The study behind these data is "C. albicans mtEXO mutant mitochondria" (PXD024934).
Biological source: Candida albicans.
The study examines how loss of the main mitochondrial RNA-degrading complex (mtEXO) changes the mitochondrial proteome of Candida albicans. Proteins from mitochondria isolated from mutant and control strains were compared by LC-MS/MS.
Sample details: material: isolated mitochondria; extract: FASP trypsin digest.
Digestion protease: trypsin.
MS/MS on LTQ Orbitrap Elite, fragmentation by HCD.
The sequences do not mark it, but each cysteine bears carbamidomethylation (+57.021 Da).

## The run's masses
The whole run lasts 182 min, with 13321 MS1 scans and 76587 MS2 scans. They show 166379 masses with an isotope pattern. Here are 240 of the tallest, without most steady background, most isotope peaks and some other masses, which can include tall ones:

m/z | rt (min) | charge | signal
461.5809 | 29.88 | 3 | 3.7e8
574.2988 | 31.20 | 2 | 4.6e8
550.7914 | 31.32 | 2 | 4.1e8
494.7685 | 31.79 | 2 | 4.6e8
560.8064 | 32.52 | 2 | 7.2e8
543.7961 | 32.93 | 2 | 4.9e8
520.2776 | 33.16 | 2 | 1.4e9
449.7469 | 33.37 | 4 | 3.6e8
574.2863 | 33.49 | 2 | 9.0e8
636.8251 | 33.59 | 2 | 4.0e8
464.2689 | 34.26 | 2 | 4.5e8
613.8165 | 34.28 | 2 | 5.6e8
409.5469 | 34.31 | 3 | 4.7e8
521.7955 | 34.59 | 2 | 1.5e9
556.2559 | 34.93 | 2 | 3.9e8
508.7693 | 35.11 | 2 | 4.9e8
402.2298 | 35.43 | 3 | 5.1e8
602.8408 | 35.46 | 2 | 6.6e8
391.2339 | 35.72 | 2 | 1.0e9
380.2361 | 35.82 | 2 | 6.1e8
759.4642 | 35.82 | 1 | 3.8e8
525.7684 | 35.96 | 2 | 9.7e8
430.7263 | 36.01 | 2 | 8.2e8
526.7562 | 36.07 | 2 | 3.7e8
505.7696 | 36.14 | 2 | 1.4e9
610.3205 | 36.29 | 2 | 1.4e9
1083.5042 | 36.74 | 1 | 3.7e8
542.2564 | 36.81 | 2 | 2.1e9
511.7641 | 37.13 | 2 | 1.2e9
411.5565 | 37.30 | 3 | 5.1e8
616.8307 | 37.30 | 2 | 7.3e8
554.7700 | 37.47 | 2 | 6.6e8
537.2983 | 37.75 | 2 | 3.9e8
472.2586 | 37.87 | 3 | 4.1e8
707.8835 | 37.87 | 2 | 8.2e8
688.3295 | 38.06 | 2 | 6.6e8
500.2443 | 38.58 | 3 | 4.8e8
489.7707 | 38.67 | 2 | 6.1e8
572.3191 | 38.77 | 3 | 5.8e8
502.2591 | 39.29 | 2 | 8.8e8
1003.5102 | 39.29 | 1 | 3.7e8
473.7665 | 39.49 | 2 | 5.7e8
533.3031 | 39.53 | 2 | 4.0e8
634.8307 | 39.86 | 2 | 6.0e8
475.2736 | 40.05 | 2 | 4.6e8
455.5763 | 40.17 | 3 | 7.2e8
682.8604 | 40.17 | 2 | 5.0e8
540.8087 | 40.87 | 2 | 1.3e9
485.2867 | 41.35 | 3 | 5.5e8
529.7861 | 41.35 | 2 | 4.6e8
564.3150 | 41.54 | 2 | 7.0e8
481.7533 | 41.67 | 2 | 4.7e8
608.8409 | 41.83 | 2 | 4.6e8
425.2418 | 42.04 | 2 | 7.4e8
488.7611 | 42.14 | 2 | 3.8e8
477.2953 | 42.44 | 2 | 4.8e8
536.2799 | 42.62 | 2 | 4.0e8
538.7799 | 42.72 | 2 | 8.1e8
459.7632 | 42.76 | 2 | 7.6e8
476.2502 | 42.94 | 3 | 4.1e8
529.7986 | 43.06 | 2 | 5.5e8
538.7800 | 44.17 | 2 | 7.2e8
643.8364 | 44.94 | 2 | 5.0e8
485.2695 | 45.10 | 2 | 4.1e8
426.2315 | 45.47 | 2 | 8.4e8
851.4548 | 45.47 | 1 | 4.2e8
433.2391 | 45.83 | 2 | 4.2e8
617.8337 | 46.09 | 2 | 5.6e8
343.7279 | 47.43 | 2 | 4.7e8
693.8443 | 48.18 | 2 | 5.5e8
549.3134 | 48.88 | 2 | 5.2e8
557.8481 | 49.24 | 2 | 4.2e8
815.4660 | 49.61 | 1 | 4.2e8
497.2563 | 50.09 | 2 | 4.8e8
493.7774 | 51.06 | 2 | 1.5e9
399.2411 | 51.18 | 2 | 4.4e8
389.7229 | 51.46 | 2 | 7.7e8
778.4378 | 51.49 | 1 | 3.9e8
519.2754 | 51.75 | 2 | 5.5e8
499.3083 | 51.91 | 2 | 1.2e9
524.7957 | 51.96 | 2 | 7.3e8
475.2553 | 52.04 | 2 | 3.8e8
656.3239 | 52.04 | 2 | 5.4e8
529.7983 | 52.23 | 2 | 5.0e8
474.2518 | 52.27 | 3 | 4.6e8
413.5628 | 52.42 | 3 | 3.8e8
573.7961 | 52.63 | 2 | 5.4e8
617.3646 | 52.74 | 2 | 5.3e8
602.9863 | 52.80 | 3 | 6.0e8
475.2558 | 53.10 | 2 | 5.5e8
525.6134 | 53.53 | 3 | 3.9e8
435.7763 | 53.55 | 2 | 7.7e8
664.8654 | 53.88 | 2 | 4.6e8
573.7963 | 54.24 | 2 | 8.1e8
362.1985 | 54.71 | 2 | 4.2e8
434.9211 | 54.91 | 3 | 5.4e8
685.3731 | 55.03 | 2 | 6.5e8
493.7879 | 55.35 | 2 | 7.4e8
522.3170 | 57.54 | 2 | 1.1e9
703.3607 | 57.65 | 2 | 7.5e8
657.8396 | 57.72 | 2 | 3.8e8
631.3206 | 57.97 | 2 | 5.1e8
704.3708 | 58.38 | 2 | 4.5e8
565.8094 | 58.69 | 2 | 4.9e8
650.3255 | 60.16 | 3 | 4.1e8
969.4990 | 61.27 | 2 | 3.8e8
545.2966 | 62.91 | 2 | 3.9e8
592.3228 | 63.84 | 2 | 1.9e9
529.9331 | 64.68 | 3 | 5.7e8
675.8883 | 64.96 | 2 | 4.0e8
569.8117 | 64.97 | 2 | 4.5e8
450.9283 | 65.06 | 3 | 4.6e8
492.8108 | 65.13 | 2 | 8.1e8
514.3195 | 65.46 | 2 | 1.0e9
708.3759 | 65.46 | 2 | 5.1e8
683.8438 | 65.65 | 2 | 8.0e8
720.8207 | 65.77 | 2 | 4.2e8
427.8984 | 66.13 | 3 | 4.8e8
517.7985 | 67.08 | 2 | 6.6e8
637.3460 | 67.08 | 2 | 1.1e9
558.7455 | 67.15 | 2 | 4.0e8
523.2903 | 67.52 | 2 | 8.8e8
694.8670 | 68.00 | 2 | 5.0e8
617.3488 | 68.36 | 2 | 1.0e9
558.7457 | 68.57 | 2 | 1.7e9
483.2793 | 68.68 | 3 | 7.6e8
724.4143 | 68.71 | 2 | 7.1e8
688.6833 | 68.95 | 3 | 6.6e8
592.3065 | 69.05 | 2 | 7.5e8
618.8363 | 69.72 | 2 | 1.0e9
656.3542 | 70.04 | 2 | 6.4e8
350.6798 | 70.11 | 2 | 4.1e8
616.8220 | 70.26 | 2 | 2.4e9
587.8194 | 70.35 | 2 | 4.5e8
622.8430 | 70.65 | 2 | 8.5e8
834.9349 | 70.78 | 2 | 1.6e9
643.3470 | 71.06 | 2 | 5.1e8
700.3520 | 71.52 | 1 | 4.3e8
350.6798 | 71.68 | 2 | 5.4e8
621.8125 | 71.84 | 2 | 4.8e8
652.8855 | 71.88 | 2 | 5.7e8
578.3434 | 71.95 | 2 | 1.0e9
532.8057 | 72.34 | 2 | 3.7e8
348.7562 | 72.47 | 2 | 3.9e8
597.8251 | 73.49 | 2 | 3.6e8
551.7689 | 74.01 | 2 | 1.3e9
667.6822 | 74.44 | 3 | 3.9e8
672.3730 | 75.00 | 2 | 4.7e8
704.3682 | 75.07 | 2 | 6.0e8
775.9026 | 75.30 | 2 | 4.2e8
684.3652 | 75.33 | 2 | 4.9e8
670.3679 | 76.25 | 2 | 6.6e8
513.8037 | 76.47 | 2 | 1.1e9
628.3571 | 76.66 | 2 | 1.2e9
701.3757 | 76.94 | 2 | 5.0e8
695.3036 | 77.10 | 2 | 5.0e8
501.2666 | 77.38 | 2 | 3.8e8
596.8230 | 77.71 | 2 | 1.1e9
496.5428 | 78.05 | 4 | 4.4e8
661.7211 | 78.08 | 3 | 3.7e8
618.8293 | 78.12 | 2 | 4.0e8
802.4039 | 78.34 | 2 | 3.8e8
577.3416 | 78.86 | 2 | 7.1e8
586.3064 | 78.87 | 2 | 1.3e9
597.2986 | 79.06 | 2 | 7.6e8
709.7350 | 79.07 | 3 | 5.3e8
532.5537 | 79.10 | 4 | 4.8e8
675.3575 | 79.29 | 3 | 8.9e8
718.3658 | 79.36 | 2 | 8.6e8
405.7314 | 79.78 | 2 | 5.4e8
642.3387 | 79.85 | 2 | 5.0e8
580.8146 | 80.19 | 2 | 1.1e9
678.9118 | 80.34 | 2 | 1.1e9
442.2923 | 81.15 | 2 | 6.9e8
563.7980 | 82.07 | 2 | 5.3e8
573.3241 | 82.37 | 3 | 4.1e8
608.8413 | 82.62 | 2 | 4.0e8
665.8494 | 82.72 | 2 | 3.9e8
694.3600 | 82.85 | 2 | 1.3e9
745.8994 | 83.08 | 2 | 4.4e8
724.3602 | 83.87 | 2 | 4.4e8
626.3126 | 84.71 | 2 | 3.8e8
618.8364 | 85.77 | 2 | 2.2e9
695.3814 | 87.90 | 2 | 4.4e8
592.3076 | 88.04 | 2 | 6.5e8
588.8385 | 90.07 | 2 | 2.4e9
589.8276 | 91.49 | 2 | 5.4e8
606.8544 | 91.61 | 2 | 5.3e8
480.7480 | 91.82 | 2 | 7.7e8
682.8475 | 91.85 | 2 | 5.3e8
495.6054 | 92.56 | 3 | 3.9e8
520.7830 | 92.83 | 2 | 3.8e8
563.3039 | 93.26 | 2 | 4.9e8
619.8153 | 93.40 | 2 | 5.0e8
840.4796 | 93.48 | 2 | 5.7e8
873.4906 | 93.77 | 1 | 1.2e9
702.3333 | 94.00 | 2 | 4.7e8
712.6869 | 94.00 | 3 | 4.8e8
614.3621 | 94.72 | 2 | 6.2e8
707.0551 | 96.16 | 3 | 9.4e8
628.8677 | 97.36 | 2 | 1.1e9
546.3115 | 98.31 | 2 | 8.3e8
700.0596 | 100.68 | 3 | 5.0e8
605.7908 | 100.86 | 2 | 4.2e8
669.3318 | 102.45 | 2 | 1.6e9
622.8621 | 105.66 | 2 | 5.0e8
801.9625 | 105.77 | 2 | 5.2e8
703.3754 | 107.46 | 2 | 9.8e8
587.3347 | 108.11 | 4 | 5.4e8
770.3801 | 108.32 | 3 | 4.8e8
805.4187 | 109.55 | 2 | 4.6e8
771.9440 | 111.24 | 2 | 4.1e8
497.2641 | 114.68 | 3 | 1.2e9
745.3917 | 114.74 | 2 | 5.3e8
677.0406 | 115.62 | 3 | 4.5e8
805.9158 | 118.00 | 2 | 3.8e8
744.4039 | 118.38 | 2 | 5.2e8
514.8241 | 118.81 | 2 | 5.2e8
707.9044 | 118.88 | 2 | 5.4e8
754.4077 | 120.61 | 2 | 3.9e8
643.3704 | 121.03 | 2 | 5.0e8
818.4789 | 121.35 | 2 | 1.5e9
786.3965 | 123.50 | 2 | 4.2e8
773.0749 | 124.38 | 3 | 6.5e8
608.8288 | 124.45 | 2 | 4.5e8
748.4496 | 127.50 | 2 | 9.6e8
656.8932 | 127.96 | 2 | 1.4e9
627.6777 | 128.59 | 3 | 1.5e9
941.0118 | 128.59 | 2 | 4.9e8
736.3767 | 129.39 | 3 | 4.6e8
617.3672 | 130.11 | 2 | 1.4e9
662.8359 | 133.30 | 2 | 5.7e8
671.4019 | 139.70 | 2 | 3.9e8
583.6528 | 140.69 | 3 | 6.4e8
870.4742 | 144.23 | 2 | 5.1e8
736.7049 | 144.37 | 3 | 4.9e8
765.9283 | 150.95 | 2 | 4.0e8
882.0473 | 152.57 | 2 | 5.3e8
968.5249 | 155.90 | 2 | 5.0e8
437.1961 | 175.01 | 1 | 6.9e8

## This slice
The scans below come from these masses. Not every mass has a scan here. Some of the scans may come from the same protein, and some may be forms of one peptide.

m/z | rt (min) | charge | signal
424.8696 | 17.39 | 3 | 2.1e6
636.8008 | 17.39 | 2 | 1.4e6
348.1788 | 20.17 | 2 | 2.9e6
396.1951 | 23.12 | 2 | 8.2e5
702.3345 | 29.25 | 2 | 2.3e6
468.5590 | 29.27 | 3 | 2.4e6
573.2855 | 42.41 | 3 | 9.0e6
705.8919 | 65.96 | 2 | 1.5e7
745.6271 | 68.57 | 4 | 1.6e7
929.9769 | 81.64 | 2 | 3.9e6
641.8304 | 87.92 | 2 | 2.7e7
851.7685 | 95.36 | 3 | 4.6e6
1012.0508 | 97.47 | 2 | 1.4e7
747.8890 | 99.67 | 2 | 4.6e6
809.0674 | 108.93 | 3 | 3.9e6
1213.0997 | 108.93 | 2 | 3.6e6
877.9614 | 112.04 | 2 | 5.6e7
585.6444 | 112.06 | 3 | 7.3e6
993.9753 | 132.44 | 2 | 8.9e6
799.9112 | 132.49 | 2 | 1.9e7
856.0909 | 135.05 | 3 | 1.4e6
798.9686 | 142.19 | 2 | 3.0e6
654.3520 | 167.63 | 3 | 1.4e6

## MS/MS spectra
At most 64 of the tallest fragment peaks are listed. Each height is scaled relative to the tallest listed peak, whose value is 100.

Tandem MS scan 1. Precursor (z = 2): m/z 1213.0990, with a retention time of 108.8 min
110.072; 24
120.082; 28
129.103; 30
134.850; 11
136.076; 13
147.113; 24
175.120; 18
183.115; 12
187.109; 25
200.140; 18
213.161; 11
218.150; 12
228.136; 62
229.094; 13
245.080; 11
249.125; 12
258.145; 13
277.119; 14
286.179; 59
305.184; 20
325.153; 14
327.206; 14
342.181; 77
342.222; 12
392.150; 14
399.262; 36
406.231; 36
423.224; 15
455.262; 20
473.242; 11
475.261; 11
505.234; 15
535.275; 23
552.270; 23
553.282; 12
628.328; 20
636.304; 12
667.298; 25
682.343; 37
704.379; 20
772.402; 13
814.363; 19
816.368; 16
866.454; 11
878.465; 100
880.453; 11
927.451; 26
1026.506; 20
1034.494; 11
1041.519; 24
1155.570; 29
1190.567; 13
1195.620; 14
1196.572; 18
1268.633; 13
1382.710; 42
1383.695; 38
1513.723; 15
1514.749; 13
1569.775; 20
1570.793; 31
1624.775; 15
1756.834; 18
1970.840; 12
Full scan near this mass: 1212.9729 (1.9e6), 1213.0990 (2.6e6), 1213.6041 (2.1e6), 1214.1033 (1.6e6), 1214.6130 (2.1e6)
Peak identities: 120.082 = imm(F), 129.103 = y1-18, 136.076 = imm(Y), 147.113 = y1, 200.140 = a2, 218.150 = y2, 228.136 = b2, 229.094 = internal-NN, 249.125 = internal-FE-28, 277.119 = internal-FE, 305.184 = y3, 325.153 = b3-17, 342.181 = b3, 406.231 = y4, 455.262 = b4, 473.242 = internal-PVFE, 535.275 = y5, 682.343 = y6, 878.465 = y8, 1041.519 = y9, 1155.570 = y10, 1268.633 = y11, 1382.710 = y13, 1513.723 = y14, 1624.775 = y15-17
Sequences that fit:
* LNNITNNQMGGLNYPVFETSAK (prob. 0.99)
From: Rab family GTPase (YPT72, A0A1D8PHR9)

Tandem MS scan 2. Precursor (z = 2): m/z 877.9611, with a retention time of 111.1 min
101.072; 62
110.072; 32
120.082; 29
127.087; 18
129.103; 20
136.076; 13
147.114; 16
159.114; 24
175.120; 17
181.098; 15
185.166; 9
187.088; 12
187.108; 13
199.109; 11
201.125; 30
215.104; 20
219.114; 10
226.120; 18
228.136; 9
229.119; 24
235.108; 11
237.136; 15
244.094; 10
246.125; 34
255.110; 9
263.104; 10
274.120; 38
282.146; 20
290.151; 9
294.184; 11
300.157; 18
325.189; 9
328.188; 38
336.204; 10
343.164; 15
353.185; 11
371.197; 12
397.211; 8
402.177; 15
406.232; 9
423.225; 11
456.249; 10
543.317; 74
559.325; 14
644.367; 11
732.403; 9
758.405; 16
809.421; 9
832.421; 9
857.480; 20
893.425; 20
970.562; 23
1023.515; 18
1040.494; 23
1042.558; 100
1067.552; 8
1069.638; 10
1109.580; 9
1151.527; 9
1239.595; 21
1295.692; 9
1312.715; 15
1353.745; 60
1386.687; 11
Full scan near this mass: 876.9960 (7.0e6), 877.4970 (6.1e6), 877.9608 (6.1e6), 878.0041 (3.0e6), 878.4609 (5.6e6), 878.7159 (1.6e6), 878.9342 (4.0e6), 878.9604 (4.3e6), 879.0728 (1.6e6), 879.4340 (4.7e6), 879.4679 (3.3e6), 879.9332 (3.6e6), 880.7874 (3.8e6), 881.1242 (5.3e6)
Peak identities: 101.072 = imm(Q), 175.120 = y1, 246.125 = a2, 274.120 = b2, 402.177 = b3, 559.325 = y5, 732.403 = y14-18(2+), 832.421 = y8, 1042.558 = y10, 1353.745 = y13
Sequences that fit:
* SWQPTIPIASDAELAR (prob. 0.90)
From: Hgt2p (HGT2, Q59VZ0)
Looks chimeric with: VDLINEVIVNTPPTTK (2+), giving 147.114 = y1, 215.104 = b2, 328.188 = b3, 543.317 = y5, 644.367 = y6, 758.405 = y7, 857.480 = y8, 970.562 = y9, 1069.638 = y10, 1312.715 = y12

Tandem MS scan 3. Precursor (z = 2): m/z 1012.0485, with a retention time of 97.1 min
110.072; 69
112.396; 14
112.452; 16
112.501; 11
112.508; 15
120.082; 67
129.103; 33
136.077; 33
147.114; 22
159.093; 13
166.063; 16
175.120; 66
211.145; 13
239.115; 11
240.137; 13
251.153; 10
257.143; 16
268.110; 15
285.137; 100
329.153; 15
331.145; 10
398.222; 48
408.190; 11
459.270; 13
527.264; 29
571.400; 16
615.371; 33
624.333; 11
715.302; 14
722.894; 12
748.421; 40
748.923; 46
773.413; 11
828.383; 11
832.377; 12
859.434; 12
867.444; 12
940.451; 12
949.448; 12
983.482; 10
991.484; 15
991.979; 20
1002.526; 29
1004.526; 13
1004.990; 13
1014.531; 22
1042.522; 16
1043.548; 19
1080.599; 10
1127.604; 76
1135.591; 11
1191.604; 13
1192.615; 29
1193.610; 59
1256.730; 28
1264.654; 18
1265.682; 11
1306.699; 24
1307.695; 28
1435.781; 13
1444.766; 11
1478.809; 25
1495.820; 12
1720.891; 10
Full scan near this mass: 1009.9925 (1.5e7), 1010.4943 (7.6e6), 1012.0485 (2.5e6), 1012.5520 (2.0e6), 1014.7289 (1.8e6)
Peak identities: no ion series assigned
Sequences that fit: unidentified
Seems to contain ions of: FHLEPLLIAEEDRNVAR (2+), giving 175.120 = y1, 285.137 = b2, 398.222 = b3, 459.270 = y4, 527.264 = b4, 615.371 = y5, 859.434 = y7, 1495.820 = y13

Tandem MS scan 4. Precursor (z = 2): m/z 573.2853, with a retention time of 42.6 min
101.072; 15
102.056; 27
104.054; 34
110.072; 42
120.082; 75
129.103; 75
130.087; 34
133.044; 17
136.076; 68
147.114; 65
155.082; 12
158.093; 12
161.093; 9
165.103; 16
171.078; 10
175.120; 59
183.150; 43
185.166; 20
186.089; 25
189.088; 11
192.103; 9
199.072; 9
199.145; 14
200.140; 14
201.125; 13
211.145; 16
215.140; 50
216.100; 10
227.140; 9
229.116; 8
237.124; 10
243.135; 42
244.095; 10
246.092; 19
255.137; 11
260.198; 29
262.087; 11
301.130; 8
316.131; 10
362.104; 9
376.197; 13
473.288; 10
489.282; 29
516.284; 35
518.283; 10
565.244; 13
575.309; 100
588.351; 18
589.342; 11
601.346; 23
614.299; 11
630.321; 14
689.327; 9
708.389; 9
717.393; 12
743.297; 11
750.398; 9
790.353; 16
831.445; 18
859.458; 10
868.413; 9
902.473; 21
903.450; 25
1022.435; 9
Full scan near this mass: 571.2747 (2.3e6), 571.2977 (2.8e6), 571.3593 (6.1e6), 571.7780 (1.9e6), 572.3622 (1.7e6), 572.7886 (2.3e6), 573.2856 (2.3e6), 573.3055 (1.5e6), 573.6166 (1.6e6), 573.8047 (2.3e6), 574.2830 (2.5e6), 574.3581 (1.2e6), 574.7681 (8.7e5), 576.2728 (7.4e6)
Peak identities: 102.056 = imm(E), 129.103 = y1-18, 130.087 = y1-17, 133.044 = imm(C(cam)), 147.114 = y1, 200.140 = y2-18, 201.125 = y2-17, 215.140 = a2, 216.100 = internal-GSA, 243.135 = b2, 516.284 = y6, 630.321 = y7, 790.353 = y8, 903.450 = y9
Sequences that fit:
* LELCNPGGSAK (prob. 0.85)
From: Cysteine synthase (CAALFM_C602960WA, A0A1D8PQ13)

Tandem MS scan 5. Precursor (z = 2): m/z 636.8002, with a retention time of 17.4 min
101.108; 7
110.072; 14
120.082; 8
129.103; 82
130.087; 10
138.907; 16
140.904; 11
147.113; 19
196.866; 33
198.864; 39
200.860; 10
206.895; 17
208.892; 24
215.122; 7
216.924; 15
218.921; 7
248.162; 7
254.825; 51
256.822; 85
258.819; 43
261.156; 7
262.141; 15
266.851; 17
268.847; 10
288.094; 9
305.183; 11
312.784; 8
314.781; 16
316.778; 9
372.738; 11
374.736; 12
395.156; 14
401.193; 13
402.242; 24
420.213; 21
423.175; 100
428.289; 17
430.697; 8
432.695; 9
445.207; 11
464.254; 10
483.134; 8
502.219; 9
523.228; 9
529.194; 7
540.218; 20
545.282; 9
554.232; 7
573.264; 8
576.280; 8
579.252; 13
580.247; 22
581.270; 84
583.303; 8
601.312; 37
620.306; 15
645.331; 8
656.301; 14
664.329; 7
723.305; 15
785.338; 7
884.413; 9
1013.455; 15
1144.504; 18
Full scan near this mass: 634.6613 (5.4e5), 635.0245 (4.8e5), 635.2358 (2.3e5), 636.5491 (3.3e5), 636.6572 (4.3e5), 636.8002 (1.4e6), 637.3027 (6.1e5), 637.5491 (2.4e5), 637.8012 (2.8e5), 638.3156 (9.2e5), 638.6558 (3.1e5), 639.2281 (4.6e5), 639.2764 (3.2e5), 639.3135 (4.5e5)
Peak identities: 101.108 = a1, 110.072 = imm(H), 129.103 = y1-18, 130.087 = y1-17, 147.113 = y1, 262.141 = y2, 502.219 = y4-17, 656.301 = y5, 785.338 = y6, 884.413 = y7, 1013.455 = y8, 1144.504 = y9
Sequences that fit:
* KMEVEHQEDK (prob. 0.90)
From: Hgt2p (HGT2, Q59VZ0)

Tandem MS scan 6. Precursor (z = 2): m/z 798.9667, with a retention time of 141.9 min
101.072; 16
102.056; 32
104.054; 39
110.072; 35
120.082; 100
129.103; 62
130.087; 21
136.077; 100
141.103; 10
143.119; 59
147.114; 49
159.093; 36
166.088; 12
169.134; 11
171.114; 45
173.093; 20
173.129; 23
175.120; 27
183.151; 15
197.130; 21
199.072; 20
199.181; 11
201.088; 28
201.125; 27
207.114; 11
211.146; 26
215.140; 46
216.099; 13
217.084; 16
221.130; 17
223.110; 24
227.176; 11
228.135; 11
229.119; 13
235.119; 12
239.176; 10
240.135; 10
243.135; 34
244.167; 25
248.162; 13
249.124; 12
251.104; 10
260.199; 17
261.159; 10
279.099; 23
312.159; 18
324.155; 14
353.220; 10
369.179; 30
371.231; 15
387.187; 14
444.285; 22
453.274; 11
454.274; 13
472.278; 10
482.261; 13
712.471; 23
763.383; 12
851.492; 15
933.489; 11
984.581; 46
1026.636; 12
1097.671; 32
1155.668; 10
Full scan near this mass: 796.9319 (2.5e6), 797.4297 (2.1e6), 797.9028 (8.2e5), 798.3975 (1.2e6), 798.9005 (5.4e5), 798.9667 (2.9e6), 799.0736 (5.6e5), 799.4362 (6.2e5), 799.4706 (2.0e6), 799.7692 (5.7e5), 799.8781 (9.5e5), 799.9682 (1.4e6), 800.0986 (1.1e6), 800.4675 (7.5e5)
Peak identities: 102.056 = imm(E), 129.103 = y1-18, 130.087 = y1-17, 143.119 = a2, 147.114 = y1, 171.114 = b2, 260.199 = y2, 369.179 = b4-18, 371.231 = y3-18, 387.187 = b4, 453.274 = internal-PLIE, 482.261 = b5-18, 712.471 = y6, 984.581 = y9, 1097.671 = y10
Sequences that fit:
* GIESLIGNTPLIEIK (prob. 0.99)
From: Cysteine synthase (CAALFM_C602960WA, A0A1D8PQ13)

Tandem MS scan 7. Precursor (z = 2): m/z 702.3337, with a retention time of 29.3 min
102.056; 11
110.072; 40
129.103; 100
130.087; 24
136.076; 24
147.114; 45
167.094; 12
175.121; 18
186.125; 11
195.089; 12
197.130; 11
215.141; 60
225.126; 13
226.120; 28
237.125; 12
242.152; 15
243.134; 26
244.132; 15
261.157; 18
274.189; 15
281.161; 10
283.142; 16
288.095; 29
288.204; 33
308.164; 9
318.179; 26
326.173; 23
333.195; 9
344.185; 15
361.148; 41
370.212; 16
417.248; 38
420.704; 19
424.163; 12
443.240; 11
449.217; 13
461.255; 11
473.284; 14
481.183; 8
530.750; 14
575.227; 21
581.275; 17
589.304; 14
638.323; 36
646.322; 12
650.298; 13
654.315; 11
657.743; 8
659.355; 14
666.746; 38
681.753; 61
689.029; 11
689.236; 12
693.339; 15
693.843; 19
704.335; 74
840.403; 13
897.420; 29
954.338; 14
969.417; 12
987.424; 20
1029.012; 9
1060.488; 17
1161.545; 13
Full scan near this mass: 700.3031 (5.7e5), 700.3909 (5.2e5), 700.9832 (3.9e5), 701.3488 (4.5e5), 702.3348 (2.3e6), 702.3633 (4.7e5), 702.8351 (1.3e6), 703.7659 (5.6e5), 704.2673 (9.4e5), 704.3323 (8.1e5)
Peak identities: 102.056 = a1, 110.072 = imm(H), 129.103 = y1-18, 130.087 = y1-17, 136.076 = imm(Y), 147.114 = y1, 167.094 = internal-GH-28, 195.089 = internal-GH, 215.141 = a2, 225.126 = b2-18, 243.134 = b2, 244.132 = y2-17, 261.157 = y2, 318.179 = y3, 326.173 = b3-18, 344.185 = b3, 417.248 = y4, 420.704 = y9(2+), 449.217 = y10(2+), 530.750 = y11(2+), 581.275 = y12(2+), 589.304 = y6, 646.322 = y7, 693.339 = p-18(2+), 693.843 = p-18(2+) isotope, 840.403 = y9, 897.420 = y10, 969.417 = b10-18, 987.424 = b10, 1060.488 = y11, 1161.545 = y12
Sequences that fit:
* ELTYGHGGGDVGNK (prob. 0.99)
From: Vacuolar protein sorting-associated protein 27 (VPS27, Q5ABD9)

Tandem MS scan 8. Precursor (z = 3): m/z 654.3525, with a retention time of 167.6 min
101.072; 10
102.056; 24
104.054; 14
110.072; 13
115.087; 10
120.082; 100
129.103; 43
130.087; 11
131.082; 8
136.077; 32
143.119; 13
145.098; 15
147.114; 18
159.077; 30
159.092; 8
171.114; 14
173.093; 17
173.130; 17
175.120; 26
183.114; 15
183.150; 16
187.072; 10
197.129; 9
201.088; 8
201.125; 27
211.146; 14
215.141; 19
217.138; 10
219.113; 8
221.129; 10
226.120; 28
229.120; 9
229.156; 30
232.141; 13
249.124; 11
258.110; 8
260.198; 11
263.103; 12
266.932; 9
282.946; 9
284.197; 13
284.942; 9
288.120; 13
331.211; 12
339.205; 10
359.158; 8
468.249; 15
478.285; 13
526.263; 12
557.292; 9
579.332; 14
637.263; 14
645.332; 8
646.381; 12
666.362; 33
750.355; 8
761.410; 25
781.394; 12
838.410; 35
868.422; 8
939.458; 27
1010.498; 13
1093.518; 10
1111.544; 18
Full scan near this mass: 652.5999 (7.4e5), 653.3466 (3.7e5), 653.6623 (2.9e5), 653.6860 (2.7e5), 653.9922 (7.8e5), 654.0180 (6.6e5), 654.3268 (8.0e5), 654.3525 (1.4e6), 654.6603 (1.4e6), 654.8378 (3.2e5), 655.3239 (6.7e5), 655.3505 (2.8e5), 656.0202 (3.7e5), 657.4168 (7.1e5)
Peak identities: no ion series assigned
Sequences that fit: none found
Seems to contain ions of: TGEAFMIVTATGDSTFVGR (3+), giving 159.077 = b2, 175.120 = y1, 232.141 = y2, 288.120 = b3, 331.211 = y3, 359.158 = b4, 637.263 = b6, 838.410 = y8, 939.458 = y9, 1111.544 = y11

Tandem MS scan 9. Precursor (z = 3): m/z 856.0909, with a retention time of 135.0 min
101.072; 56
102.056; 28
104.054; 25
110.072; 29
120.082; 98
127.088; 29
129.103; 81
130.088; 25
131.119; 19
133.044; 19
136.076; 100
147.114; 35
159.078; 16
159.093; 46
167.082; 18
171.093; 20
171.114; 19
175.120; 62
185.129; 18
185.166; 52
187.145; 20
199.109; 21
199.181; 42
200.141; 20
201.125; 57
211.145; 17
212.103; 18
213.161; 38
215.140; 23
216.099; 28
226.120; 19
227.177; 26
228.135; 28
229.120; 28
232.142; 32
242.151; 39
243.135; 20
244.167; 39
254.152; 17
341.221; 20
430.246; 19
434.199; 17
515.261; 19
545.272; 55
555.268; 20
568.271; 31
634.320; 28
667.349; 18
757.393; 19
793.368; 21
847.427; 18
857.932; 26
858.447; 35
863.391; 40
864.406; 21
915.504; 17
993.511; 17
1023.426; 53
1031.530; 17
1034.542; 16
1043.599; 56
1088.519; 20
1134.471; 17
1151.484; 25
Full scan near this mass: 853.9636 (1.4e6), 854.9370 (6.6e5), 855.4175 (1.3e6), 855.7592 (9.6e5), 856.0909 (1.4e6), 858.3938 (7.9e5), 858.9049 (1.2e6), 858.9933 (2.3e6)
Peak identities: 101.072 = imm(Q), 102.056 = imm(E), 133.044 = imm(C(cam)), 136.076 = imm(Y), 159.093 = imm(W), 175.120 = y1, 199.181 = a2, 227.177 = b2, 341.221 = internal-VLQ, 434.199 = y4, 634.320 = y6, 863.391 = y9, 1023.426 = y10, 1151.484 = y11
Sequences that fit:
* IIEWYQPSAIVLQCGGDSLSGDR via the M+2 peak (prob. 0.80)
* IIEWYQ[Deamidated]PSAIVLQCGGDSLSGDR via the M+1 peak (prob. 0.05)
Either deamidation, or the instrument picked a heavier isotope.
From: histone deacetylase (RPD31, Q5ADP0)

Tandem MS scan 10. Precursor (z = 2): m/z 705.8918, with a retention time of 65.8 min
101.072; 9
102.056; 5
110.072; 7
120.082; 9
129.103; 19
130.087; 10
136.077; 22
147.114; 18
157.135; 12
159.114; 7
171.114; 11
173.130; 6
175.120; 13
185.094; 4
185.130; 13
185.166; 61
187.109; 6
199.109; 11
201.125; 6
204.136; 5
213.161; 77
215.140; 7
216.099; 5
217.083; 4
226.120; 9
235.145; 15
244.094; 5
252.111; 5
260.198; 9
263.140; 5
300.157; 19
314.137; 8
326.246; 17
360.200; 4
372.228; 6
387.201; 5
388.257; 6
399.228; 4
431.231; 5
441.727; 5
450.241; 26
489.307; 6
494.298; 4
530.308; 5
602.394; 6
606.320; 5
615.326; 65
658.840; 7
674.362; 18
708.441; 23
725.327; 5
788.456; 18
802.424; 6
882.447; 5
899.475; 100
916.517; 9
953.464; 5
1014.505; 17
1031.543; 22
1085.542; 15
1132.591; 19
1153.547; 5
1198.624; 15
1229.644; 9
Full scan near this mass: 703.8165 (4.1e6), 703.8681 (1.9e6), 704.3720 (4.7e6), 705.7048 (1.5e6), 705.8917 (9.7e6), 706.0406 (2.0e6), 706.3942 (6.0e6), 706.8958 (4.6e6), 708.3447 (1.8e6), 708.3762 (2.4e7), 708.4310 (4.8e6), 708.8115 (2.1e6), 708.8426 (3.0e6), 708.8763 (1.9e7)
Peak identities: 101.072 = imm(Q), 157.135 = internal-LA-28, 171.114 = internal-GL, 175.120 = y1, 185.130 = internal-LA, 185.166 = a2, 213.161 = b2, 226.120 = internal-PQ, 300.157 = internal-LAD, 326.246 = b3, 360.200 = y3, 399.228 = internal-VLAD, 441.727 = y9-17(2+), 450.241 = y9(2+), 494.298 = b5-18, 530.308 = y5, 674.362 = y7, 802.424 = y8, 882.447 = y9-17, 899.475 = y9, 1014.505 = y10, 1085.542 = y11, 1198.624 = y12
Sequences that fit:
* IVLADPQGSGLANR (prob. 0.99)
From: Cysteine synthase (CAALFM_C602960WA, A0A1D8PQ13)

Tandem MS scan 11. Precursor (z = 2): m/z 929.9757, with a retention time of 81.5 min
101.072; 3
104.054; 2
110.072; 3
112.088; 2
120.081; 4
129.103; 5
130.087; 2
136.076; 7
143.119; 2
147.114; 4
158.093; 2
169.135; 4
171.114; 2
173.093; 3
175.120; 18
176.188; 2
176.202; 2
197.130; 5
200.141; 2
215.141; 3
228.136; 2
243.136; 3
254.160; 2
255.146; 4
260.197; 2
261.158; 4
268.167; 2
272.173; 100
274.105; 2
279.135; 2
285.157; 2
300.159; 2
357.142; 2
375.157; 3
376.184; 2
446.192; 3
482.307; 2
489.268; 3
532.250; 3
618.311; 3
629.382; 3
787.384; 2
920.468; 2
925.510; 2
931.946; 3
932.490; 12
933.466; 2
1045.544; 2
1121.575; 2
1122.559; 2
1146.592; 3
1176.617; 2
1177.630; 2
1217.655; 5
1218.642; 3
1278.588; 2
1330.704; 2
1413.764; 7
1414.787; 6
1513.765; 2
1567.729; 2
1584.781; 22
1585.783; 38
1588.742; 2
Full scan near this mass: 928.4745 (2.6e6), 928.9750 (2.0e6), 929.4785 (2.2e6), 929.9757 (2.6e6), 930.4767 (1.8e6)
Peak identities: 101.072 = imm(Q), 129.103 = y1-18, 130.087 = y1-17, 147.114 = y1, 173.093 = b2, 261.158 = y2, 357.142 = b4-18, 375.157 = b4, 376.184 = y3, 446.192 = b5, 489.268 = y4, 618.311 = y5, 1045.544 = y9, 1146.592 = y10, 1217.655 = y11, 1413.764 = y13
Sequences that fit:
* ATSDAPVATISQVELDNK (prob. 0.90)
From: Vacuolar protein sorting-associated protein 27 (VPS27, Q5ABD9)

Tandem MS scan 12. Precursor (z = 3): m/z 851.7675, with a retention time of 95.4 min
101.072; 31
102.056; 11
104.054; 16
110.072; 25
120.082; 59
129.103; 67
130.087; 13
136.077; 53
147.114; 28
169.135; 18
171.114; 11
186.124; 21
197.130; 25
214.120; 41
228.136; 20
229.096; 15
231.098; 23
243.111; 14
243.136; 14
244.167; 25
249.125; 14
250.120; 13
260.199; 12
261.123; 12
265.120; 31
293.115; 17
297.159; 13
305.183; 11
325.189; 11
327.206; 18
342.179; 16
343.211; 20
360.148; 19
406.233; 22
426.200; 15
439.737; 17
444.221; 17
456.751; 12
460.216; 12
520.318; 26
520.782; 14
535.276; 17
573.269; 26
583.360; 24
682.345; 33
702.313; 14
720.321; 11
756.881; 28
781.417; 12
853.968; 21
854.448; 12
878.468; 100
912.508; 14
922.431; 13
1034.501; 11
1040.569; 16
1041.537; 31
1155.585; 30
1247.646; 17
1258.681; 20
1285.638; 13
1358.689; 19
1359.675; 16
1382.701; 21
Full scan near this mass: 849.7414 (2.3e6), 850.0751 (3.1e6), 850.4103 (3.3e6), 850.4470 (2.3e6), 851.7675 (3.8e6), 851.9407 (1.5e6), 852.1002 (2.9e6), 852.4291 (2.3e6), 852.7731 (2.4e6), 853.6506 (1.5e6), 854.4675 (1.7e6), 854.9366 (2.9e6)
Against scan 1, this peptide measures about 128.10 Da heavier. The peaks in common include that scan's y3, y4, y5, y6, y8, y9, y10 and y13. Shifted by that mass: scan 1's b4 to 583.360 (b5 here).
Peak identities: 101.072 = imm(Q), 102.056 = imm(E), 104.054 = imm(M), 120.082 = imm(F), 129.103 = y1-18, 130.087 = y1-17, 136.077 = imm(Y), 147.114 = y1, 169.135 = internal-PV-28, 171.114 = internal-GL, 197.130 = internal-PV, 228.136 = internal-LN, 229.096 = internal-NN, 231.098 = internal-ET, 243.111 = internal-NQ, 261.123 = internal-YP, 305.183 = y3, 342.179 = internal-LNN, 406.233 = y4, 439.737 = y8(2+), 456.751 = b8(2+), 520.782 = b9(2+), 535.276 = y5, 583.360 = b5, 682.345 = y6, 756.881 = b14(2+), 781.417 = y7, 878.468 = y8, 1041.537 = y9, 1155.585 = y10, 1285.638 = b12, 1382.701 = y13
Sequences that fit:
* KLNNITNNQMGGLNYPVFETSAK (prob. 0.99)
From: Rab family GTPase (YPT72, A0A1D8PHR9)

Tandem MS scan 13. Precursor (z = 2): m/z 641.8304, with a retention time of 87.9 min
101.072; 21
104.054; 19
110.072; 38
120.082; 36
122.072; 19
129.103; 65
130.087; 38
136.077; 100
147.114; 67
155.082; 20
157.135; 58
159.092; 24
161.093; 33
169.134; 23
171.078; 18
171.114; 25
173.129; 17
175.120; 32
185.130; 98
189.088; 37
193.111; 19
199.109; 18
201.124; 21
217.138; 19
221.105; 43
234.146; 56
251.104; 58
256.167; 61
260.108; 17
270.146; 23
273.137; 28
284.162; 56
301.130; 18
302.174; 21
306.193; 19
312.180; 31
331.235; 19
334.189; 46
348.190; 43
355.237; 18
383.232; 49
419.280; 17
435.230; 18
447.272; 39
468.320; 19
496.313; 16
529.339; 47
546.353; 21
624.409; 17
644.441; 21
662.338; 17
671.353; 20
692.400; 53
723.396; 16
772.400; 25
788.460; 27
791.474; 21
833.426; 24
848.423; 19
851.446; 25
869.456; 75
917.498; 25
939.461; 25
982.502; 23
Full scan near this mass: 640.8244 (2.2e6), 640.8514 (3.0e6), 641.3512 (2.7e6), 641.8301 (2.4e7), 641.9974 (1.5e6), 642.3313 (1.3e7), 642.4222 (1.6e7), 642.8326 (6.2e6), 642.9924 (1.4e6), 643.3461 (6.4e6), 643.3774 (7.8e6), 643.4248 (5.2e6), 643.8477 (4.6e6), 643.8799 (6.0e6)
Peak identities: 101.072 = imm(Q), 104.054 = imm(M), 120.082 = imm(F), 129.103 = y1-18, 130.087 = y1-17, 147.114 = y1, 161.093 = a2, 171.078 = b2-18, 189.088 = b2, 234.146 = y2, 284.162 = b3-18, 302.174 = b3, 348.190 = y3, 833.426 = y7-17
Sequences that fit:
* TSLMQQFVNSK (prob. 0.99)
From: Rab family GTPase (YPT72, A0A1D8PHR9)

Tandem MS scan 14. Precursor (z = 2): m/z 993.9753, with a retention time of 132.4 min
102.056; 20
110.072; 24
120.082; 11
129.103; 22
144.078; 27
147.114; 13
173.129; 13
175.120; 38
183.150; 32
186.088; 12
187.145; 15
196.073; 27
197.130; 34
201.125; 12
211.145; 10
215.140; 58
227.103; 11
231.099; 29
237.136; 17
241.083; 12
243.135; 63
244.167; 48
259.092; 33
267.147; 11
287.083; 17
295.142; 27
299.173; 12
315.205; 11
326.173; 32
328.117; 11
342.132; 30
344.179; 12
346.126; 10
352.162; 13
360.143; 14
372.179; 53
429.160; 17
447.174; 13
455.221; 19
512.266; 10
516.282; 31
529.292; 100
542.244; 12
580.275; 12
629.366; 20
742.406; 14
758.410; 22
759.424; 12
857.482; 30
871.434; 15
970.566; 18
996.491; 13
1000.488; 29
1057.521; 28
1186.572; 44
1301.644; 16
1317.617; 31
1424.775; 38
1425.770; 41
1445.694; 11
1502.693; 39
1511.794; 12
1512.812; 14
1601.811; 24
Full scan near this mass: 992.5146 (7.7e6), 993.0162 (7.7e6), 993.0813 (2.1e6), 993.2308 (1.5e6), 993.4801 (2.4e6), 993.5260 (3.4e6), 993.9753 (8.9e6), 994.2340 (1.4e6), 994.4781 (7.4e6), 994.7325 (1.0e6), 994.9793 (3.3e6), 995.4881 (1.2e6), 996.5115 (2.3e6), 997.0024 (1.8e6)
Peak identities: 102.056 = imm(E), 175.120 = y1, 215.140 = a2, 243.135 = b2, 299.173 = internal-IGQ, 372.179 = b3, 429.160 = internal-MWE-18, 447.174 = internal-MWE, 512.266 = y4-17, 529.292 = y4, 742.406 = y6, 1000.488 = y8, 1186.572 = y9, 1317.617 = y10, 1502.693 = y12
Sequences that fit:
* LEEIGQMWEENVPAWR (prob. 0.99)
From: Hgt2p (HGT2, Q59VZ0)
Looks chimeric with: ITEESPEDLIVEIGGSAPK (2+), giving 147.114 = y1, 244.167 = y2, 315.205 = y3, 516.282 = y6, 629.366 = y7, 758.410 = y8, 857.482 = y9, 970.566 = y10, 1424.775 = y14

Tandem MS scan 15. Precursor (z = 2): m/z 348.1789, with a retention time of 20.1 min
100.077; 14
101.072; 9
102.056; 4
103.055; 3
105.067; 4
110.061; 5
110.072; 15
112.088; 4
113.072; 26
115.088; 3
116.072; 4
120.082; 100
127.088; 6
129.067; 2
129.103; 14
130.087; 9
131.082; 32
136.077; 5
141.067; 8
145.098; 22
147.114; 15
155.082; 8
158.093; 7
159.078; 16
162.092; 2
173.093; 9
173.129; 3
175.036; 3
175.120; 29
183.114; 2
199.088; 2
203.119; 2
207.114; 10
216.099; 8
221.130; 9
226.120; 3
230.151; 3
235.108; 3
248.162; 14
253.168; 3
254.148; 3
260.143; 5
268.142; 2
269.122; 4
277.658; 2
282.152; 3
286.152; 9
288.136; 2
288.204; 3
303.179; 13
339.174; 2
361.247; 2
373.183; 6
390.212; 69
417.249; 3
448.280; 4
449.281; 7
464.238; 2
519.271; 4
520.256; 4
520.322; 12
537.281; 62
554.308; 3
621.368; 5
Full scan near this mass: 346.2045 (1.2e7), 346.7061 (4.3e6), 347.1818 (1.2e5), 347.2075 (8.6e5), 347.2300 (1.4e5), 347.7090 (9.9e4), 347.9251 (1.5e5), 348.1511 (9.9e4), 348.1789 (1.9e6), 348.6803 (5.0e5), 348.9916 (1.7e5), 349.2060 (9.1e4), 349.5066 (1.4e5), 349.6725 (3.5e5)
Peak identities: no ion series assigned
Sequences that fit: unidentified

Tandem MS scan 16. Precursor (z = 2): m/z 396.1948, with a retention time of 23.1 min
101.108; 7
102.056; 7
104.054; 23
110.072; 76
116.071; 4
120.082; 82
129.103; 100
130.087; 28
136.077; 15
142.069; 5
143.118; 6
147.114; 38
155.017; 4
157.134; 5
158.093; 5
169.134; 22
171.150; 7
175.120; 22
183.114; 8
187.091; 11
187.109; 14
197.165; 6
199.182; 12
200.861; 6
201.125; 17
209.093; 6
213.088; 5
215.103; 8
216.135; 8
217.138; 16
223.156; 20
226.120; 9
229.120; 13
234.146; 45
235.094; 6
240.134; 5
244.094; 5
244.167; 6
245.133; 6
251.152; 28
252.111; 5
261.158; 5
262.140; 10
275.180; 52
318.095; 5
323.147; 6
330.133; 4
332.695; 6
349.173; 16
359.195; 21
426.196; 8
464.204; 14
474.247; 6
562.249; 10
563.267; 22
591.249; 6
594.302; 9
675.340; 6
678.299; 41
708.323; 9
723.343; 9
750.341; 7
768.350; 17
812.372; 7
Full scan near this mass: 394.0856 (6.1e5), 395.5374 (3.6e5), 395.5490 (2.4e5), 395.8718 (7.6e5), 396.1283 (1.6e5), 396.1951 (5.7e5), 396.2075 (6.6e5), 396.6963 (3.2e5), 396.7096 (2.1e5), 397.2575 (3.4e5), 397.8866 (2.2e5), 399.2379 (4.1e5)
Peak identities: 101.108 = imm(K), 129.103 = y1-18, 130.087 = y1-17, 147.114 = y1, 201.125 = a2, 216.135 = y2-18, 229.120 = b2, 234.146 = y2, 318.095 = internal-DDS, 330.133 = internal-DVD, 349.173 = y3, 464.204 = y4, 563.267 = y5, 678.299 = y6
Sequences that fit:
* IDVDDSK (prob. 0.99)
From: Rab family GTPase (YPT72, A0A1D8PHR9)

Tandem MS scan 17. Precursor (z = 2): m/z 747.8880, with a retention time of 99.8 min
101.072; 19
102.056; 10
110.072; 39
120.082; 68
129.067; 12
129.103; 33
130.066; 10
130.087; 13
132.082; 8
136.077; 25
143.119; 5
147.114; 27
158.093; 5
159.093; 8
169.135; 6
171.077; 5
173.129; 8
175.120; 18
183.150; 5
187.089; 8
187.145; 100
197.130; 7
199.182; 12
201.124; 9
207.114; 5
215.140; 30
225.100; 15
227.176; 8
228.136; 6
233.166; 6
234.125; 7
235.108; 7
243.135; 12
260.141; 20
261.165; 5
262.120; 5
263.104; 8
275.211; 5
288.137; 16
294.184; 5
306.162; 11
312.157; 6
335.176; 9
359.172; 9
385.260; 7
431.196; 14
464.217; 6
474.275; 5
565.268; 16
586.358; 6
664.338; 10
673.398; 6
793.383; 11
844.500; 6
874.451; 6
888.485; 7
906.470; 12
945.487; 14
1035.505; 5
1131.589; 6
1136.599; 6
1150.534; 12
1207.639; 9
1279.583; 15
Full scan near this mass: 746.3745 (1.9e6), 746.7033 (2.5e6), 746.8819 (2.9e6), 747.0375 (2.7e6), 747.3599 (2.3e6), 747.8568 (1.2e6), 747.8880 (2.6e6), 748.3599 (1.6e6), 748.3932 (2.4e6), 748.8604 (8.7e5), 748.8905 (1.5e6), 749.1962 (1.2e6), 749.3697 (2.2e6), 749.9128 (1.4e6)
Peak identities: 102.056 = imm(E), 129.103 = y1-18, 130.087 = y1-17, 136.077 = imm(Y), 147.114 = y1, 159.093 = imm(W), 260.141 = a2, 288.137 = b2, 359.172 = b3, 474.275 = y4, 844.500 = y8, 1136.599 = y10, 1207.639 = y11
Sequences that fit:
* TWAYESGLLNNVK (prob. 0.90)
From: histone deacetylase (RPD31, Q5ADP0)
Looks chimeric with: TLEDELEVTEGMK (2+), giving 215.140 = b2, 335.176 = y3, 464.217 = y4, 565.268 = y5, 664.338 = y6, 793.383 = y7, 906.470 = y8, 1035.505 = y9, 1150.534 = y10, 1279.583 = y11

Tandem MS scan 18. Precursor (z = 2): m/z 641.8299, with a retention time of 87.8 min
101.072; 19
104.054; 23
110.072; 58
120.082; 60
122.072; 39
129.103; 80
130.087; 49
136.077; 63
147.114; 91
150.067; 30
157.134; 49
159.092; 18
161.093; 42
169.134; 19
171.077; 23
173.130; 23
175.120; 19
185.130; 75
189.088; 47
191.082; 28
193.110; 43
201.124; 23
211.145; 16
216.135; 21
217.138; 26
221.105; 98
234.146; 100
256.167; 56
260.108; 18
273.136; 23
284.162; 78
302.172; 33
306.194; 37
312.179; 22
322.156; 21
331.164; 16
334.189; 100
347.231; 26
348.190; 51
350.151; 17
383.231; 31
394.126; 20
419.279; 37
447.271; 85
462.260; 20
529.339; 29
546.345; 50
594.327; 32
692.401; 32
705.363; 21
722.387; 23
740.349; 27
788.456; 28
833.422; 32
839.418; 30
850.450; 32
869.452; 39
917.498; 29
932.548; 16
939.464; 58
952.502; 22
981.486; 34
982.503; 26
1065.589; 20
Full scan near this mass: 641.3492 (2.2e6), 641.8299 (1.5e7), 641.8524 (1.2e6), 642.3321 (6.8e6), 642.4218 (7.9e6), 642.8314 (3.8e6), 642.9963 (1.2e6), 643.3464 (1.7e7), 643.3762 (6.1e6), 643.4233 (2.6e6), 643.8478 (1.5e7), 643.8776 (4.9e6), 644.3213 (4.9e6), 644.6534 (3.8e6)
The same precursor as scan 13 and at about the same time. Shared peaks include that scan's b2, b3, y1, y2 and y3.
Peak identities: 101.072 = imm(Q), 104.054 = imm(M), 120.082 = imm(F), 129.103 = y1-18, 130.087 = y1-17, 147.114 = y1, 161.093 = a2, 171.077 = b2-18, 189.088 = b2, 216.135 = y2-18, 234.146 = y2, 284.162 = b3-18, 302.172 = b3, 331.164 = y3-17, 348.190 = y3, 594.327 = y5, 705.363 = y6-17, 722.387 = y6, 833.422 = y7-17, 850.450 = y7, 981.486 = y8
Sequences that fit:
* TSLMQQFVNSK (prob. 0.99)
From: Rab family GTPase (YPT72, A0A1D8PHR9)

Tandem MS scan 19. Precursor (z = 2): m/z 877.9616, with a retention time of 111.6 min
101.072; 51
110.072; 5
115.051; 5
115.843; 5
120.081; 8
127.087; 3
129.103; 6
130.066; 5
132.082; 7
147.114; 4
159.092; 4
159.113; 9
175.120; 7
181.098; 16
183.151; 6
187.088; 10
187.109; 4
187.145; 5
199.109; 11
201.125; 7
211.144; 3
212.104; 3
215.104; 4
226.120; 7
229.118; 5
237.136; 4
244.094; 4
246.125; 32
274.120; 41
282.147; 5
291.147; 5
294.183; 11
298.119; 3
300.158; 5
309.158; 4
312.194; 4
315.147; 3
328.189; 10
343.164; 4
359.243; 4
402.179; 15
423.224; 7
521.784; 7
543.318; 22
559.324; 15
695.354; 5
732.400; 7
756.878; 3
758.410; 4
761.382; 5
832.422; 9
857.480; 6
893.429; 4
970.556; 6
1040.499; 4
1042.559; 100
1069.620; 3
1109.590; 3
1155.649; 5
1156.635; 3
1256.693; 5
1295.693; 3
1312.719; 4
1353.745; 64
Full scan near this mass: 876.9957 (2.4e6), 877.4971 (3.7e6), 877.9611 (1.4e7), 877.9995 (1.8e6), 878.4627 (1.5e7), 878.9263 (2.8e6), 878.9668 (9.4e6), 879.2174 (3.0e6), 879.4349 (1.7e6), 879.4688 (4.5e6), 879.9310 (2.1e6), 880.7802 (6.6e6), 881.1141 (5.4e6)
Same precursor as scan 2. Shared peaks include scan 2's b2, b3, y1, y5, y8, y10 and y13.
Peak identities: 101.072 = imm(Q), 159.092 = imm(W), 175.120 = y1, 181.098 = internal-PT-18, 183.151 = internal-IP-28, 199.109 = internal-PT, 211.144 = internal-IP, 226.120 = internal-QP, 246.125 = a2, 274.120 = b2, 294.183 = internal-PTI-18, 312.194 = internal-PTI, 315.147 = internal-WQ, 359.243 = y3, 402.179 = b3, 521.784 = y10(2+), 559.324 = y5, 695.354 = b6-18, 732.400 = y14-18(2+), 761.382 = y7, 832.422 = y8, 1042.559 = y10, 1155.649 = y11, 1256.693 = y12, 1353.745 = y13
Sequences that fit:
* SWQPTIPIASDAELAR (prob. 0.99)
From: Hgt2p (HGT2, Q59VZ0)
Looks chimeric with: VDLINEVIVNTPPTTK (2+), giving 147.114 = y1, 215.104 = b2, 328.189 = b3, 543.318 = y5, 758.410 = y7, 857.480 = y8, 1312.719 = y12

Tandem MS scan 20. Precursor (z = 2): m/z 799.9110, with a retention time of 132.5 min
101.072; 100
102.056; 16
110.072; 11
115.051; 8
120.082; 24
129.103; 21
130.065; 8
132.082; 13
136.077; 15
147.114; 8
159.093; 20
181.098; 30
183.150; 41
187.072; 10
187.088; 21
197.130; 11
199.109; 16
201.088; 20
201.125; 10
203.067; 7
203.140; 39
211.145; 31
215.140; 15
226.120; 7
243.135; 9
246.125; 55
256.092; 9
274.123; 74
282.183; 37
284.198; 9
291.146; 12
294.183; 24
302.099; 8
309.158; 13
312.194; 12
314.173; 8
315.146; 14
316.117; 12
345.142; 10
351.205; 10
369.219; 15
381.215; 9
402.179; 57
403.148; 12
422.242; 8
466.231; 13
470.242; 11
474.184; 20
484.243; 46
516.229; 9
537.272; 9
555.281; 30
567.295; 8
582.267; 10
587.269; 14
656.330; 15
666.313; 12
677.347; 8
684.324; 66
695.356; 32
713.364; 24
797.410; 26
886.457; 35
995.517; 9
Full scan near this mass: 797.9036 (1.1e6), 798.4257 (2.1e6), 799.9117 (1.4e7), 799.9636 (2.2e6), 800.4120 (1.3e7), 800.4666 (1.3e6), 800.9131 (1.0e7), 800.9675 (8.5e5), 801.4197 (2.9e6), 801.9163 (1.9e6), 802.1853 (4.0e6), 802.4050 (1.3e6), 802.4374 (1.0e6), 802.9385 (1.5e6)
Compared with scan 2, the neutral mass is about 156.10 Da lighter. The peaks in common include scan 2's b2 and b3. Shifted by that mass: scan 2's y10 to 886.457 (y9 here).
Peak identities: 101.072 = imm(Q), 102.056 = imm(E), 159.093 = imm(W), 203.140 = y2, 246.125 = a2, 274.123 = b2, 282.183 = internal-PIA, 294.183 = internal-PTI-18, 312.194 = internal-PTI, 314.173 = y3-18, 316.117 = internal-DAE, 345.142 = internal-ASDA, 402.179 = b3, 403.148 = internal-SDAE, 484.243 = internal-PIASD, 555.281 = internal-PIASDA, 582.267 = b5-18, 587.269 = y6-18, 695.356 = b6-18, 713.364 = b6, 886.457 = y9
Sequences that fit:
* SWQPTIPIASDAELA (prob. 0.75)
From: Hgt2p (HGT2, Q59VZ0), if the peptide is right

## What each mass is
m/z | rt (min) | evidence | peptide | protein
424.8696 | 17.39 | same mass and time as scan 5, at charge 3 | KMEVEHQEDK | HGT2
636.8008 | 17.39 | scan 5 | KMEVEHQEDK | HGT2
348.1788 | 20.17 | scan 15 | unknown | -
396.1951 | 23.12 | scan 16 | IDVDDSK | YPT72
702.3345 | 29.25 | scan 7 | ELTYGHGGGDVGNK | VPS27
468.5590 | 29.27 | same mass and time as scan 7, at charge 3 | ELTYGHGGGDVGNK | VPS27
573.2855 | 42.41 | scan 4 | LELCNPGGSAK | Cysteine synthase (A0A1D8PQ13)
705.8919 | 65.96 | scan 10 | IVLADPQGSGLANR | Cysteine synthase (A0A1D8PQ13)
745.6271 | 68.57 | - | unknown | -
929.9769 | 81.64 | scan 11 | ATSDAPVATISQVELDNK | VPS27
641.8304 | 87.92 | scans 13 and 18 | TSLMQQFVNSK | YPT72
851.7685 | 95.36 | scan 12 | KLNNITNNQMGGLNYPVFETSAK | YPT72
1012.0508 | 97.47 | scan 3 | unknown | -
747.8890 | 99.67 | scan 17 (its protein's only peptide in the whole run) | TWAYESGLLNNVK | RPD31 (rests on one peptide)
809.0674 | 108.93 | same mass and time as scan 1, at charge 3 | LNNITNNQMGGLNYPVFETSAK | YPT72
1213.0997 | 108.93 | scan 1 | LNNITNNQMGGLNYPVFETSAK | YPT72
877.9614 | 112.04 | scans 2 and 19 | SWQPTIPIASDAELAR | HGT2
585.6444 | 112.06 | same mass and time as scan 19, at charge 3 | SWQPTIPIASDAELAR | HGT2
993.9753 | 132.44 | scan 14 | LEEIGQMWEENVPAWR | HGT2
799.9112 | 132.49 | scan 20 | SWQPTIPIASDAELA (uncertain) | HGT2, if the peptide is right
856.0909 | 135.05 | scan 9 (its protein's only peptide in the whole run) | IIEWYQPSAIVLQCGGDSLSGDR via the M+2 peak (uncertain) | RPD31 (rests on one peptide)
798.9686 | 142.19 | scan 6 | GIESLIGNTPLIEIK | Cysteine synthase (A0A1D8PQ13)
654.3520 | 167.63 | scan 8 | unknown | -

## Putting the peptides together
- Scans 1, 12, 13, 16 and 18: 4 peptides of Rab family GTPase (YPT72, A0A1D8PHR9). These scans cover residues 24-34, 130-136 and 144-166 of its 217 residues.
- Scans 2, 5, 14 and 19: 3 peptides of Hgt2p (HGT2, Q59VZ0). These scans cover residues 487-502 and 505-530 of its 545 residues. Scan 20 may belong here too.
- Scans 4, 6 and 10: 3 peptides of Cysteine synthase (CAALFM_C602960WA, A0A1D8PQ13). These scans cover residues 51-65, 79-89 and 258-271 of its 398 residues.
- Scans 7 and 11: 2 peptides of Vacuolar protein sorting-associated protein 27 (VPS27, Q5ABD9). These scans cover residues 7-24 and 122-135 of its 841 residues.
- Scans 9 and 17: 2 peptides of histone deacetylase (RPD31, Q5ADP0). These scans cover residues 257-279 and 320-332 of its 577 residues.